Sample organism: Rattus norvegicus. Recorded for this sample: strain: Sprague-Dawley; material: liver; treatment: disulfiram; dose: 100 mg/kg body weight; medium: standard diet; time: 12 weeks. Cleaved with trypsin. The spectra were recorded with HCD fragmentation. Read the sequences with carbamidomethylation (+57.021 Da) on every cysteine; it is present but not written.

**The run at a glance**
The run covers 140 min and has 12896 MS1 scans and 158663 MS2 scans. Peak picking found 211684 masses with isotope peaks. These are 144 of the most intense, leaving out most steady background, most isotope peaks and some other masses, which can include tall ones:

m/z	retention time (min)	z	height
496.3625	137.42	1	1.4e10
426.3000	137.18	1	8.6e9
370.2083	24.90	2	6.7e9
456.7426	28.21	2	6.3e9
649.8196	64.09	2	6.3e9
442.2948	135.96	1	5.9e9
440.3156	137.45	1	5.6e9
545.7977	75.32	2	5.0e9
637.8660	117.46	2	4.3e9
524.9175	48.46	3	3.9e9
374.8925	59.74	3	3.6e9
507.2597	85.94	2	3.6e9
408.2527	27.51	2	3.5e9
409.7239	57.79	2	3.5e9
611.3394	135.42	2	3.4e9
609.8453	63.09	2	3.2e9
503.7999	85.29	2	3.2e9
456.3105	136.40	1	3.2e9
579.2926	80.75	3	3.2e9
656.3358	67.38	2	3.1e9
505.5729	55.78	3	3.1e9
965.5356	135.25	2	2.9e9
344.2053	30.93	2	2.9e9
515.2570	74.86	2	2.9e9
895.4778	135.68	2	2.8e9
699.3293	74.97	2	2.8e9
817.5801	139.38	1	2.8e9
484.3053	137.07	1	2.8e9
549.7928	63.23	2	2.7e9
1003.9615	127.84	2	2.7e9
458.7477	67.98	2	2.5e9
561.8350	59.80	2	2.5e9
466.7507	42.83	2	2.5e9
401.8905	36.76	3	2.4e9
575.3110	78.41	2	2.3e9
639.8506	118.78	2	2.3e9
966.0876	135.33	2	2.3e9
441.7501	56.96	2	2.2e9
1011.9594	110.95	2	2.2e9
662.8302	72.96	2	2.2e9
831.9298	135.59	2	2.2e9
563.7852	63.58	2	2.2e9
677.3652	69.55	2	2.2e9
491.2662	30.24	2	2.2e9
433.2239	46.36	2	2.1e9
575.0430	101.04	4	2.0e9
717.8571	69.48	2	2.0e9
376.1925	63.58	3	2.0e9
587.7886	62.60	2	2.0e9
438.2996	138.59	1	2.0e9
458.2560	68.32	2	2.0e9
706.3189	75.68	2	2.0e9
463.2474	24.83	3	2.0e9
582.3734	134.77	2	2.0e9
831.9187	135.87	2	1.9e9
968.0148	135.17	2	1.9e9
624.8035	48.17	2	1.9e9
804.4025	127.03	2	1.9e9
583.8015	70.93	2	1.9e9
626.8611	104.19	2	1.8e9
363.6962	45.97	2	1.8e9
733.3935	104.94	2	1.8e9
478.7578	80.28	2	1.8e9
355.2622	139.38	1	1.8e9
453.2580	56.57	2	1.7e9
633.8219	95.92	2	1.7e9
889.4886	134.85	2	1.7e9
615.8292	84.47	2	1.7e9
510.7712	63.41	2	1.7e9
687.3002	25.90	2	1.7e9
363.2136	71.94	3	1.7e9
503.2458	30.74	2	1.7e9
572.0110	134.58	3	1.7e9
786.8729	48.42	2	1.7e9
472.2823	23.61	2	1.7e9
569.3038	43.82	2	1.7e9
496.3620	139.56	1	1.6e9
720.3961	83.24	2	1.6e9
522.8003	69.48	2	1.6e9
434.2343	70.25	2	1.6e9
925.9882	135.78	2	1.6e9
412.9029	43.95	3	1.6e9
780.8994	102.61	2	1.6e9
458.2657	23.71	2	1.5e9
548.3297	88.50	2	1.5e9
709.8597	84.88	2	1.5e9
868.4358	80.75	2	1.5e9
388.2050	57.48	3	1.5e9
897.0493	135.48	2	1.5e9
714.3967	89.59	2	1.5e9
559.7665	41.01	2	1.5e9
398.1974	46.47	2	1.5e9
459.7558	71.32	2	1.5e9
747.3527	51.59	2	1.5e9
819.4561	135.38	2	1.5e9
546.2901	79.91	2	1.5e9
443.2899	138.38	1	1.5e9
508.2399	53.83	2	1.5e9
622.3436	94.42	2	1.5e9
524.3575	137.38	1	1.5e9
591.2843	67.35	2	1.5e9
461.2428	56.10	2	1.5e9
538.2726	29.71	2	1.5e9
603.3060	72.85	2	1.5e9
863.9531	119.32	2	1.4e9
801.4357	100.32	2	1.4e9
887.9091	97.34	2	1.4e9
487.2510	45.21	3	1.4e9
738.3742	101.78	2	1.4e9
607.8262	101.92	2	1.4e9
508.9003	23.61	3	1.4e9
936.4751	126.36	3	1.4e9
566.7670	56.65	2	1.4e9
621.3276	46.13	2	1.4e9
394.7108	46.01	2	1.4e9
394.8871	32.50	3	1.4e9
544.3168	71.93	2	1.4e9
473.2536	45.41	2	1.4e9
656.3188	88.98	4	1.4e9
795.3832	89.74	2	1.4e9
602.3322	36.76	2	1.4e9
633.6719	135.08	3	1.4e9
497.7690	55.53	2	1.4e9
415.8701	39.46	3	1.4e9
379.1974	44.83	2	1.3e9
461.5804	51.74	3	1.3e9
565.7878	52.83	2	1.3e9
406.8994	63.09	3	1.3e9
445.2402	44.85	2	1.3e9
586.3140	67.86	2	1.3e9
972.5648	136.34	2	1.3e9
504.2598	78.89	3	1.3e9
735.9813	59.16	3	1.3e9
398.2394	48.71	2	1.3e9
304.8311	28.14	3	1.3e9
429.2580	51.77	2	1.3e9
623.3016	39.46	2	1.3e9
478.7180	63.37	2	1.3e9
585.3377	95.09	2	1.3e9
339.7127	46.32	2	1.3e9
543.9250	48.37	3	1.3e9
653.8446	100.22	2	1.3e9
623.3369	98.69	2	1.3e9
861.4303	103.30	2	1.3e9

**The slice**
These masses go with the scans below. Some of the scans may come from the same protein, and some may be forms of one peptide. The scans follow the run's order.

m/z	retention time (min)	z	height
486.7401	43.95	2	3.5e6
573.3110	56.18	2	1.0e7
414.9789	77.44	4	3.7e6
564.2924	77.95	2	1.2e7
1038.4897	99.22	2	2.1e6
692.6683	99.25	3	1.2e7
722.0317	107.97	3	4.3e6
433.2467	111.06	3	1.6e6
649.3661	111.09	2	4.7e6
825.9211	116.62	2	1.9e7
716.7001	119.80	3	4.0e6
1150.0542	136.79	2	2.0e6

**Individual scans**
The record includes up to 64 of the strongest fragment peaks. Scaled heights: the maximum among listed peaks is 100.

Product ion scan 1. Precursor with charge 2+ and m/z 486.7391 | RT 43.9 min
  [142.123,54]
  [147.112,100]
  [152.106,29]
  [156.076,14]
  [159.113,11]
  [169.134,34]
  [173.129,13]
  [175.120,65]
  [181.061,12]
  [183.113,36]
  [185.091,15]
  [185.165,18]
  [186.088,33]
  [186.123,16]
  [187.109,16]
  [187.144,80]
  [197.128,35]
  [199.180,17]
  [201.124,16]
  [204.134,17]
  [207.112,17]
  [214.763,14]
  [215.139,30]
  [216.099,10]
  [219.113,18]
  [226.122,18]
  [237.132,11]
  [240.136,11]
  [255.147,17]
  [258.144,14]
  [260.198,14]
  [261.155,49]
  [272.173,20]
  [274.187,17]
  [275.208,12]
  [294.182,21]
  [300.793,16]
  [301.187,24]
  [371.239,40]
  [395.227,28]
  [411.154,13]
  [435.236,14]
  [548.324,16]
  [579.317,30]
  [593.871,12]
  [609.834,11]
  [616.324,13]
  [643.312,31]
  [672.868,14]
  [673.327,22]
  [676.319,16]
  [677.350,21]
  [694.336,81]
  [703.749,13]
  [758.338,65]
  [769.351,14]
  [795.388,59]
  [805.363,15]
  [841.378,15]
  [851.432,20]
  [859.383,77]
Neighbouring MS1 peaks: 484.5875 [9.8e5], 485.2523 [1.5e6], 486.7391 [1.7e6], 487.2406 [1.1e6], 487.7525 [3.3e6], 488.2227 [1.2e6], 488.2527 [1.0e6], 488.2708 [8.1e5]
Suggested sequence: LTDTM[Oxidation]TFK
Confidence: 99%
Protein: UDP-glucuronosyltransferase 1A7 (Ugt1a7, Q64633)
Peak assignments:
y1 147.112
y6-CH4SO 694.336
a2 187.144
y7 859.383
y6 758.338
y7-CH4SO 795.388
b2-H2O 197.128
y5 643.312
y5-CH4SO 579.317
b2 215.139
y3 395.227
y2 294.182
y7-H2O 841.378

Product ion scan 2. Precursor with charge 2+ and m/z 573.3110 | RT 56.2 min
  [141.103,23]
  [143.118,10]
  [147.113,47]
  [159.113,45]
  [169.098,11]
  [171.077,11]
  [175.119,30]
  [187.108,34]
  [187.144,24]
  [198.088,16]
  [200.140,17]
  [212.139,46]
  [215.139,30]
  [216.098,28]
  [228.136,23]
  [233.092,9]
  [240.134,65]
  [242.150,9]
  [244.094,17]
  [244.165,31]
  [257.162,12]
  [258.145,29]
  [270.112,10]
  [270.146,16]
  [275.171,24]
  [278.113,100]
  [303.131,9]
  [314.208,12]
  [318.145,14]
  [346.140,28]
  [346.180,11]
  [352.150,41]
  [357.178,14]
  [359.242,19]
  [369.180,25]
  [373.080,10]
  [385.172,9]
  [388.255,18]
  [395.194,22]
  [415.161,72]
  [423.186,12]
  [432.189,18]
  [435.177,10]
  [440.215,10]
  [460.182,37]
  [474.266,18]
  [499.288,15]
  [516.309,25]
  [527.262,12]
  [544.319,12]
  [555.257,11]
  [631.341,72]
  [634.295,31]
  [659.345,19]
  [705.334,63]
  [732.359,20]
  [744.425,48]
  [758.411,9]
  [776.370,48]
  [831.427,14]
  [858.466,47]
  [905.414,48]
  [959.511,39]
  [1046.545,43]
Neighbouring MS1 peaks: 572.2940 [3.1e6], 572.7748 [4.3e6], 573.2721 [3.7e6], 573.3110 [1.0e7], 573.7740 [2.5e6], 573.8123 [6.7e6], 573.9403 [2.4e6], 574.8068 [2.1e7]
Suggested sequence: VSTNIDQLQK
Confidence: 99%
Protein: Apolipoprotein A-IV (Apoa4, P02651)
Peak assignments:
y5 631.341
y6 744.425
y1 147.113
y7 858.466
a2 159.113
y9 1046.545
y8 959.511
b2 187.108
y2-NH3 258.145
y4 516.309
y2 275.171
y3 388.255
b3-H2O 270.146
y4-NH3 499.288
internal IDQ 357.178
y2-H2O 257.162
b2-H2O 169.098
b4-NH3 385.172
internal STN 303.131

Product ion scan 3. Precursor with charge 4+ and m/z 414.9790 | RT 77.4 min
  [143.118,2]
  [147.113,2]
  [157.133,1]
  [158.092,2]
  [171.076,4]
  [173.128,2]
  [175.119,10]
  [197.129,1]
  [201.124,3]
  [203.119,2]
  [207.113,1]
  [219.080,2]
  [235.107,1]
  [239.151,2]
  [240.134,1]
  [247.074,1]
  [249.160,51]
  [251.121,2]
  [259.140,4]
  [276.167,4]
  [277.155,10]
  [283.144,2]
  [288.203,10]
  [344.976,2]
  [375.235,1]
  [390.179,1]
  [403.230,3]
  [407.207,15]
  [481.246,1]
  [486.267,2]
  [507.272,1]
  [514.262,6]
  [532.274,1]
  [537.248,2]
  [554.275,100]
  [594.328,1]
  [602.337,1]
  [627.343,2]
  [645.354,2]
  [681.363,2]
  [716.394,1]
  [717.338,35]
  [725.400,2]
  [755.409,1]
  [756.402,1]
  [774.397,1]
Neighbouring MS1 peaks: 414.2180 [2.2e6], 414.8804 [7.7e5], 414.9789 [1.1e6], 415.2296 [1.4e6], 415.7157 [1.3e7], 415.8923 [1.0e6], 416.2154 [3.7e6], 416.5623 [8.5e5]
Suggested sequence: VREEIQKELEDLR
Confidence: 90%
Protein: Apolipoprotein A-IV (Apoa4, P02651)
Peak assignments:
y1 175.119
y2 288.203
b4 514.262
y3 403.230
b2-NH3 239.151
y5 645.354
y1-NH3 158.092
a4 486.267
b5 627.343
y4 532.274
y6 774.397
y8-NH3^2 507.272
b6 755.409

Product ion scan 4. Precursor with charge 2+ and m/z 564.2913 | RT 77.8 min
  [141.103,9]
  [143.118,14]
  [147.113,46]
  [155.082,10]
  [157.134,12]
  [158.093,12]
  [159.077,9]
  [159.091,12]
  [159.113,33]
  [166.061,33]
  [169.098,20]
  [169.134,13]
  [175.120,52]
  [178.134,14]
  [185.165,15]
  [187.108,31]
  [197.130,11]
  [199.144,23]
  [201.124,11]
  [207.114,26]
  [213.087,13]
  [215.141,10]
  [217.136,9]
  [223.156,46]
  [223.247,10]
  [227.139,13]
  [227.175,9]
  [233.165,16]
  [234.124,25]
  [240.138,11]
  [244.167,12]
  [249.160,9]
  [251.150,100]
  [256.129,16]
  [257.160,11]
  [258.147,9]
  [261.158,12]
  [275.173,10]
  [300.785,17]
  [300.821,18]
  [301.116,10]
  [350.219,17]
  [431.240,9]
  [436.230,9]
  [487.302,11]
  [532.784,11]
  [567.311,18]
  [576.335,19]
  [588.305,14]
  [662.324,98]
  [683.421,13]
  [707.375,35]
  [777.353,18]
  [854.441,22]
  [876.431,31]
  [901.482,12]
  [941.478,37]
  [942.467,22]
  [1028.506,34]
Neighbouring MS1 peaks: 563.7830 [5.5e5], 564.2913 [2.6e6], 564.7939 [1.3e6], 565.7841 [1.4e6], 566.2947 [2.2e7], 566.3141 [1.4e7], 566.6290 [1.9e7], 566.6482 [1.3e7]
Suggested sequence: VSSFMSTLQK
Confidence: 99%
Protein: Apolipoprotein A-IV (Apoa4, P02651)
Peak assignments:
y1 147.113
y8 941.478
y6 707.375
y9 1028.506
a2 159.113
b2 187.108
y7 854.441
b2-H2O 169.098
y5 576.335
b3-H2O 256.129
y2-H2O 257.160
y2 275.173
y2-NH3 258.147

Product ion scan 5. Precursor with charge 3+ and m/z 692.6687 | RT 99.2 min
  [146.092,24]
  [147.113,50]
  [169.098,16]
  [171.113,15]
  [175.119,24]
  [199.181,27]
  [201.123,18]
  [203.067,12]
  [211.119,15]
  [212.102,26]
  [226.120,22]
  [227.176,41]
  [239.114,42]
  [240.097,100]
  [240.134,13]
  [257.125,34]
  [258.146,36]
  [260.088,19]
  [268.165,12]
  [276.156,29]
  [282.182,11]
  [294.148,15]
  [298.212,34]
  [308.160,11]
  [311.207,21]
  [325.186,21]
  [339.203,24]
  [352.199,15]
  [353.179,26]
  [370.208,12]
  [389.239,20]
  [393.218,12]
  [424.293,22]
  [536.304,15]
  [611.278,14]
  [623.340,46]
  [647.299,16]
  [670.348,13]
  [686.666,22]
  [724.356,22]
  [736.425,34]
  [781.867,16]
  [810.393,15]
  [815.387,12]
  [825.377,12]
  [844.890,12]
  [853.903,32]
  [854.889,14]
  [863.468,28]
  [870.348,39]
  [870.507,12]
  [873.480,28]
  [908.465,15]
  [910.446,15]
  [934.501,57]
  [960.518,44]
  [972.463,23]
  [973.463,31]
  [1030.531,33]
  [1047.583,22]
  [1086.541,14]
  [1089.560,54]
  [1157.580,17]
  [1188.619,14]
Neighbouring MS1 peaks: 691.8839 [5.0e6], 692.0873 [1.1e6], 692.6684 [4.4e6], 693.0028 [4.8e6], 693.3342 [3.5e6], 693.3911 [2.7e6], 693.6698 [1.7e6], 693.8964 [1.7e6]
Suggested sequence: QQLGSDSGDVESHLSFLEK
Confidence: 99%
Protein: Apolipoprotein A-IV (Apoa4, P02651)
Peak assignments:
b2-NH3 240.097
y9 1089.560
y1 147.113
y5 623.340
y8 960.518
b2-H2O 239.114
b9-H2O 870.348
y2-H2O 258.146
b2 257.125
y6 736.425
y16^2 853.903
y2 276.156
y7 873.480
b3-NH3 353.179
p-H2O^3 686.666
y13^2 724.356
y3 389.239
internal GSD 260.088
internal LS 201.123
y14^2 781.867
b3-H2O 352.199
y4 536.304
y17^2 910.446
y10 1188.619
b6-H2O 611.278
y15^2 825.377
internal SD 203.067
b3 370.208
y16-H2O^2 844.890
Further peaks fit a co-eluting peptide: LGPALATGNVVVM[Oxidation]K, charge 2, m/z 693.39; its peaks: b2 171.113, b3 268.165, y2 294.148, b4 339.203, y3 393.218, y8 863.468, y9 934.501, y10 1047.583

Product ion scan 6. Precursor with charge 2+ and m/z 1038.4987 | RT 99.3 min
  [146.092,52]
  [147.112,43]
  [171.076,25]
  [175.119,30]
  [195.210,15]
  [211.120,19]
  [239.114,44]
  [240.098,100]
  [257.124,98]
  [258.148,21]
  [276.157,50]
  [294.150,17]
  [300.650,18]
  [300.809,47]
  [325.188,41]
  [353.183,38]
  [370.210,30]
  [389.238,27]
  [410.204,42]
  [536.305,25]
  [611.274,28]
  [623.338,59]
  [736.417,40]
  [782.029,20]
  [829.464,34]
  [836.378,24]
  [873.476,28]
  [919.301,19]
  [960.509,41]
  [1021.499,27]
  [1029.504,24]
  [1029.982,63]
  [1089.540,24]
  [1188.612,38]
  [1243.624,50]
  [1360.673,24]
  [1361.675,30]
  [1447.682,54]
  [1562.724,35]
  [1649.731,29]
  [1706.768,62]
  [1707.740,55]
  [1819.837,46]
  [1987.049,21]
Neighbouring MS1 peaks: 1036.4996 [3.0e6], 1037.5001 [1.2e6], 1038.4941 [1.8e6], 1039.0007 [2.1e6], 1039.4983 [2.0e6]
Same neutral mass as scan 5, at another charge and at about the same time. Recurring here: that scan's y3, y4, y5, y6, y7, y8, y9 and y10.
Suggested sequence: QQLGSDSGDVESHLSFLEK
Confidence: 99%
Protein: Apolipoprotein A-IV (Apoa4, P02651)
Peak assignments:
b2-NH3 240.098
b2 257.124
p-NH3^2 1029.982
y16 1706.768
y5 623.338
y13 1447.682
y2 276.157
y17 1819.837
b2-H2O 239.114
y1 147.112
b4-NH3 410.204
y8 960.509
y6 736.417
y10 1188.612
b3-NH3 353.183
y14 1562.724
b3 370.210
y12 13C 1361.675
y15 1649.731
b6-H2O 611.274
y7 873.476
y3 389.238
y4 536.305
p-H2O^2 1029.504
y12 1360.673
y9 1089.540
y2-H2O 258.148

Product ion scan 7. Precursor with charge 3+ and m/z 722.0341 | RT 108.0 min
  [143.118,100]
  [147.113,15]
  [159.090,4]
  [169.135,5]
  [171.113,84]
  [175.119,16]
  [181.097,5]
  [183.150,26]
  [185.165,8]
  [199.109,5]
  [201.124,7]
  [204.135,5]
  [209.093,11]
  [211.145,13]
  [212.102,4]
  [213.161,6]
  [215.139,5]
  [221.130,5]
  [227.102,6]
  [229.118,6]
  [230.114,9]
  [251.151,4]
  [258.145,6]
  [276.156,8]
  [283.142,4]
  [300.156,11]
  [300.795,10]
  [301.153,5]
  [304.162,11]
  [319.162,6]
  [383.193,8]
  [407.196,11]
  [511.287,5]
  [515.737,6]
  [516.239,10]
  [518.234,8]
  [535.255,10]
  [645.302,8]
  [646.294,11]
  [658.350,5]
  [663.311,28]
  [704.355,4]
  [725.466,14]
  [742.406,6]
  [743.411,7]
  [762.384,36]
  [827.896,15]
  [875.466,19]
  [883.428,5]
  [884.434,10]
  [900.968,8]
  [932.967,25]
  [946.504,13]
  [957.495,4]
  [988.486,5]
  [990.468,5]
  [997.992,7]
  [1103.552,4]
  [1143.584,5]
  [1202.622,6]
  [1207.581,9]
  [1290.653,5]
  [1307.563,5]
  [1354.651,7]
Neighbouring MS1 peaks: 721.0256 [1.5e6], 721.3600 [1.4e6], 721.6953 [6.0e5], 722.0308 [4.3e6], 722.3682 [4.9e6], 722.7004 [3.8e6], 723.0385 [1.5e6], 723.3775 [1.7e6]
Suggested sequence: AVEPLGDKFNM[Oxidation]ALVQQMEK
Confidence: 99%
Protein: Apolipoprotein A-IV (Apoa4, P02651)
Peak assignments:
a2 143.118
b2 171.113
y6 762.384
y5 663.311
internal PL-CO 183.150
y16^2 932.967
y7 875.466
y1 147.113
y14^2 827.896
internal PL 211.145
y8 946.504
b3 300.156
internal EP-H2O 209.093
y3 407.196
y4 535.255
y15^2 884.434
y10 1207.581
y16-CH4SO^2 900.968
y2 276.156
internal LV-CO 185.165
internal PLGD 383.193
y11 1354.651
internal VE-CO 201.124
y2-H2O 258.145
internal EP 227.102
internal VE 229.118
internal LV 213.161
y17-H2O^2 988.486
internal GDK 301.153
y10-CH4SO 1143.584
y11-CH4SO 1290.653
internal PLGDK 511.287
internal EP-CO 199.109

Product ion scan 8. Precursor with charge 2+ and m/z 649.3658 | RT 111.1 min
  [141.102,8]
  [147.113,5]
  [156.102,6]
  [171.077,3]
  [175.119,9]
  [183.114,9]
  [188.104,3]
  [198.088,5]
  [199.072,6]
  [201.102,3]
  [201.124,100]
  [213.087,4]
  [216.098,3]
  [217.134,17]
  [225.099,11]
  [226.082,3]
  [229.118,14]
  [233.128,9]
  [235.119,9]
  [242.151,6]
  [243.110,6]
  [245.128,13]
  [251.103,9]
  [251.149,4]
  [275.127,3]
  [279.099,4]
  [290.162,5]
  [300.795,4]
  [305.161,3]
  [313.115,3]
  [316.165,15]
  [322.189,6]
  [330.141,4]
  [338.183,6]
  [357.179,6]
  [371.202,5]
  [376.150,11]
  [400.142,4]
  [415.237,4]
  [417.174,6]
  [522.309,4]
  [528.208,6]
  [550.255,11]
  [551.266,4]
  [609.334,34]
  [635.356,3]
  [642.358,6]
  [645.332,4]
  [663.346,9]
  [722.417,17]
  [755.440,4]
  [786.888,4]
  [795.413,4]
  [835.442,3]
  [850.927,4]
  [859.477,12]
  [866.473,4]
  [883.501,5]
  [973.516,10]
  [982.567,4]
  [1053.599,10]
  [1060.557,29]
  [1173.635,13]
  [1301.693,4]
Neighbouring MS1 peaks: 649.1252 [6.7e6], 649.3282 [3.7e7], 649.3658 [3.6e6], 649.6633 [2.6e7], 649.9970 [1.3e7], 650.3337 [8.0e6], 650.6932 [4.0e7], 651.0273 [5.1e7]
Suggested sequence: PFAVQLSGHLTK
Confidence: 99%
Protein: Apolipoprotein A-IV (Apoa4, P02651)
Peak assignments:
a2 217.134
b3 316.165
b2 245.128
y10 1053.599
y6 642.358
y1 147.113
y8 883.501
y9 982.567
y8-NH3 866.473
y7 755.440
b4 415.237

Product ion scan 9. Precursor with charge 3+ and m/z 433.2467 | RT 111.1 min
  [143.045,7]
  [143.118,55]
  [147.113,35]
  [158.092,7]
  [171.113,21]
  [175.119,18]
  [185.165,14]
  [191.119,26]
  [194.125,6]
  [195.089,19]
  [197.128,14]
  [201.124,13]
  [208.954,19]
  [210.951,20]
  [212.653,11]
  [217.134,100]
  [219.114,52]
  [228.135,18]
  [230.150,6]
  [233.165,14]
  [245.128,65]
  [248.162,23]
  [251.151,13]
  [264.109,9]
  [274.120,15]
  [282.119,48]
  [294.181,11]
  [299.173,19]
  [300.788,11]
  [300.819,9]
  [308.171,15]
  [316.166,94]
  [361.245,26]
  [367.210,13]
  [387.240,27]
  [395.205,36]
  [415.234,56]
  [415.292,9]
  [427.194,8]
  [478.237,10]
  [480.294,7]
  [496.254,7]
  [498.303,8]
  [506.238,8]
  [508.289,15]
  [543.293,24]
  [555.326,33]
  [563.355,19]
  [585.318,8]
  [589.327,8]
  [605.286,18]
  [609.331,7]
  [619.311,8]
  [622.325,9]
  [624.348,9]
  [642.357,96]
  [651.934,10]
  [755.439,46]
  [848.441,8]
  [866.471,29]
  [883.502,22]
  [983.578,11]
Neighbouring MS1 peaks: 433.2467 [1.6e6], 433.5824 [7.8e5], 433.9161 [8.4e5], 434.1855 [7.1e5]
The same neutral mass as scan 8, at another charge and at about the same time. The peaks in common include that scan's b2, b3, b4, y1, y6, y7 and y8.
Suggested sequence: PFAVQLSGHLTK
Confidence: 99%
Protein: Apolipoprotein A-IV (Apoa4, P02651)
Peak assignments:
a2 217.134
y6 642.357
b3 316.166
b2 245.128
b4 415.234
internal AV-CO 143.118
internal FA 219.114
internal SGH 282.119
y7 755.439
internal LSGH 395.205
y1 147.113
y5 555.326
y8-NH3 866.471
a4 387.240
y3 361.245
internal FA-CO 191.119
b5 543.293
y2 248.162
y8 883.502
internal AV 171.113
internal AVQ 299.173
internal GH 195.089
internal VQ 228.135
internal GHL 308.171
internal LS 201.124
internal HL 251.151
y6-H2O 624.348
internal SGH-H2O 264.109
y4 498.303
y4-H2O 480.294
y2-H2O 230.150

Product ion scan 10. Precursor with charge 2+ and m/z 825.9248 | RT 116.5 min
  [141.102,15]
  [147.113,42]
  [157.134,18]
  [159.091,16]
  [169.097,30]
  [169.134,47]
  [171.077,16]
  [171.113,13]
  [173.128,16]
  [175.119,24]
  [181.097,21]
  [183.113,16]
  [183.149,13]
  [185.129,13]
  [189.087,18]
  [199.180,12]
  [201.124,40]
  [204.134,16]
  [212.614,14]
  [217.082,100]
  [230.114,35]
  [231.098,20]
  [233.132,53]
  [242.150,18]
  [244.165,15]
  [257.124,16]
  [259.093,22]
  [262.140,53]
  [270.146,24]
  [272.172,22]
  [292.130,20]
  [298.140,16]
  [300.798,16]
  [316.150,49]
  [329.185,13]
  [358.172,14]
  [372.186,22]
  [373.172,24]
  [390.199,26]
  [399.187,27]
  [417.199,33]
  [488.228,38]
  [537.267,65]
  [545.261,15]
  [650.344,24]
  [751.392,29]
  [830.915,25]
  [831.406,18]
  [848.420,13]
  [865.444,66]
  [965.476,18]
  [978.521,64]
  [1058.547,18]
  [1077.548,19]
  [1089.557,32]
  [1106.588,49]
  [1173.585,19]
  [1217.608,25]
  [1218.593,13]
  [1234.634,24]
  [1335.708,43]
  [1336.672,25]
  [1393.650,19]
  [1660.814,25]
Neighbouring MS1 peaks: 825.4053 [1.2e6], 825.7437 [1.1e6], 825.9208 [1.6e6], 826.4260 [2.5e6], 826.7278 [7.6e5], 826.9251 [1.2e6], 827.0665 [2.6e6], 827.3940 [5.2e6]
Suggested sequence: TDVTQQLNTLFQDK
Confidence: 99%
Protein: Apolipoprotein A-IV (Apoa4, P02651)
Peak assignments:
b2 217.082
y7 865.444
y4 537.267
y8 978.521
y2 262.140
y9 1106.588
b3 316.150
y11 1335.708
y1 147.113
internal VT 201.124
internal TQ 230.114
b4 417.199
y9-NH3 1089.557
y6 751.392
b4-H2O 399.187
y3 390.199
y10-NH3 1217.608
y3-NH3 373.172
y10 1234.634
y5 650.344
y3-H2O 372.186
internal QL 242.150
a2 189.087
internal VT-CO 173.128
internal QQ 257.124
internal VT-H2O 183.113
b3-H2O 298.140
b5 545.261
internal TQQ 358.172
y7-NH3 848.420
internal VTQ 329.185

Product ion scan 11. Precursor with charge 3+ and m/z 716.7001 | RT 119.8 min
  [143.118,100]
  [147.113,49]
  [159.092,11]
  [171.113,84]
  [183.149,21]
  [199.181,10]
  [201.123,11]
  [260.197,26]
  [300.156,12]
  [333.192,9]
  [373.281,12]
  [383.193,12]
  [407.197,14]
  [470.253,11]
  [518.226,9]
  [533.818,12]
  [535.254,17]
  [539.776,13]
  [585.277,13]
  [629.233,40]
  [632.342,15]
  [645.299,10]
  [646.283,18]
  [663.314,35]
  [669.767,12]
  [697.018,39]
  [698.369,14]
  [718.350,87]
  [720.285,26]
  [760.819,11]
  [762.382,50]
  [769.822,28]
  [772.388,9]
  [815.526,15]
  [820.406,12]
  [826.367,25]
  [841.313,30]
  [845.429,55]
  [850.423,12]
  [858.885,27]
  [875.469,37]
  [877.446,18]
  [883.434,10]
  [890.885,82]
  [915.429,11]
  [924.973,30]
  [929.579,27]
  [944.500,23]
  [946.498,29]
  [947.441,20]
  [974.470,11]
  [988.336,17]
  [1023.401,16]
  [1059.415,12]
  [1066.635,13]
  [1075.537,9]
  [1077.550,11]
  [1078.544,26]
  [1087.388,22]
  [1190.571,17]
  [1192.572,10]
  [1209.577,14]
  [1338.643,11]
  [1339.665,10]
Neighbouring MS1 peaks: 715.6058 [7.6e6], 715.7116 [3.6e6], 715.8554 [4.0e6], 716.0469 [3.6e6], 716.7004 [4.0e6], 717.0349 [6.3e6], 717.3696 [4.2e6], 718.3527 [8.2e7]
Compared with scan 7, the neutral mass is about 16.00 Da lighter. Shared peaks include that scan's b3, y1, y3, y4, y5, y6, y7 and y8. Moved by the same mass, divided by the ion's charge: scan 7's y11 to 1338.643, y16^2 to 924.973.
Suggested sequence: AVEPLGDKFNMALVQQMEK
Confidence: 99%
Protein: Apolipoprotein A-IV (Apoa4, P02651)
Peak assignments:
a2 143.118
b2 171.113
y6 762.382
y1 147.113
y7 875.469
y5 663.314
y16^2 924.973
y8 946.498
y5-NH3 646.283
y4 535.254
y3 407.197
internal PLGD 383.193
b3 300.156
y9 1077.550
y11 1338.643
b9-H2O^2 470.253
y5-H2O 645.299
y4-NH3 518.226

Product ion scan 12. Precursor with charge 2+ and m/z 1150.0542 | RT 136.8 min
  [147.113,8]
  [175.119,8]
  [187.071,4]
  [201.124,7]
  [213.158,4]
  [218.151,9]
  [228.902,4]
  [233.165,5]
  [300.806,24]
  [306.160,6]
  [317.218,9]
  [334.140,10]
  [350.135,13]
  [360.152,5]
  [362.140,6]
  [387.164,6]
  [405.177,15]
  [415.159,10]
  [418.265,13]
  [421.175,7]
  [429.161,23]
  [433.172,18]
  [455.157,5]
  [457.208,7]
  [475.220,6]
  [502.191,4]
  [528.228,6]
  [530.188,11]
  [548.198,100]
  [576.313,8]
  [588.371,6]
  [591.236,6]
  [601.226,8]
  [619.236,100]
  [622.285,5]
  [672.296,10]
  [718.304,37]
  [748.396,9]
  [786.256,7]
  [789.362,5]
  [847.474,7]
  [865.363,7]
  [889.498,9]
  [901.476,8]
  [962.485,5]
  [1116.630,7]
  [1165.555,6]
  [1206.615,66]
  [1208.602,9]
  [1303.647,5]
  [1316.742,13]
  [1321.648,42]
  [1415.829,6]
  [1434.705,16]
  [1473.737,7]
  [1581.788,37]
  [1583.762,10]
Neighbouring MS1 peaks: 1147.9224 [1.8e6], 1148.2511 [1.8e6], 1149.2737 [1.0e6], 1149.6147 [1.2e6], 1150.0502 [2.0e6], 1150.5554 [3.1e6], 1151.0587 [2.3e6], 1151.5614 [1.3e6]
Suggested sequence: [Gln->pyro-Glu]-QSSFDAVFLDPFDVCGLTVAK
Confidence: 99%
Protein: UDP-glucuronosyltransferase 1A7 (Ugt1a7, Q64633)
Peak assignments:
b6 619.236
b5 548.198
y11 1206.615
y12 1321.648
y14 1581.788
b7 718.304
b4 433.172
a4 405.177
internal SFD 350.135
y4 418.265
b5-H2O 530.188
internal FDA 334.140
b4-H2O 415.159
y7 748.396
y2 218.151
y3 317.218
b6-H2O 601.226
y1 147.113
y2-NH3 201.124
y8 847.474
internal SFDA 421.175
b8 865.363
y6 588.371
a6 591.236
internal DPF 360.152
y12-H2O 1303.647
y9 962.485
internal DA 187.071

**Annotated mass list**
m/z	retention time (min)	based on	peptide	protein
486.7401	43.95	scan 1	LTDTM[Oxidation]TFK	Ugt1a7
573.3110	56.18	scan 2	VSTNIDQLQK	Apoa4
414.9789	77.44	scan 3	VREEIQKELEDLR	Apoa4
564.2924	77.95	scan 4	VSSFMSTLQK	Apoa4
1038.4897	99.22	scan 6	QQLGSDSGDVESHLSFLEK	Apoa4
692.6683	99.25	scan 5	QQLGSDSGDVESHLSFLEK	Apoa4
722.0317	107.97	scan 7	AVEPLGDKFNM[Oxidation]ALVQQMEK	Apoa4
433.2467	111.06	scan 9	PFAVQLSGHLTK	Apoa4
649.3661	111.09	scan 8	PFAVQLSGHLTK	Apoa4
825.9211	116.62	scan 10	TDVTQQLNTLFQDK	Apoa4
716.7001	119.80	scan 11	AVEPLGDKFNMALVQQMEK	Apoa4
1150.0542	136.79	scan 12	[Gln->pyro-Glu]-QSSFDAVFLDPFDVCGLTVAK	Ugt1a7

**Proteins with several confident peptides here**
- Scans 1 and 12: 2 peptides of UDP-glucuronosyltransferase 1A7 (Ugt1a7, Q64633). These scans cover residues 140-160 and 198-205 of its 531 residues.
- Scans 2, 3, 4, 5, 6, 7, 8, 9, 10 and 11: 7 peptides of Apolipoprotein A-IV (Apoa4, P02651). These scans cover residues 52-65, 82-93, 98-110, 256-265, 306-324, 327-345 and 351-360 of its 391 residues.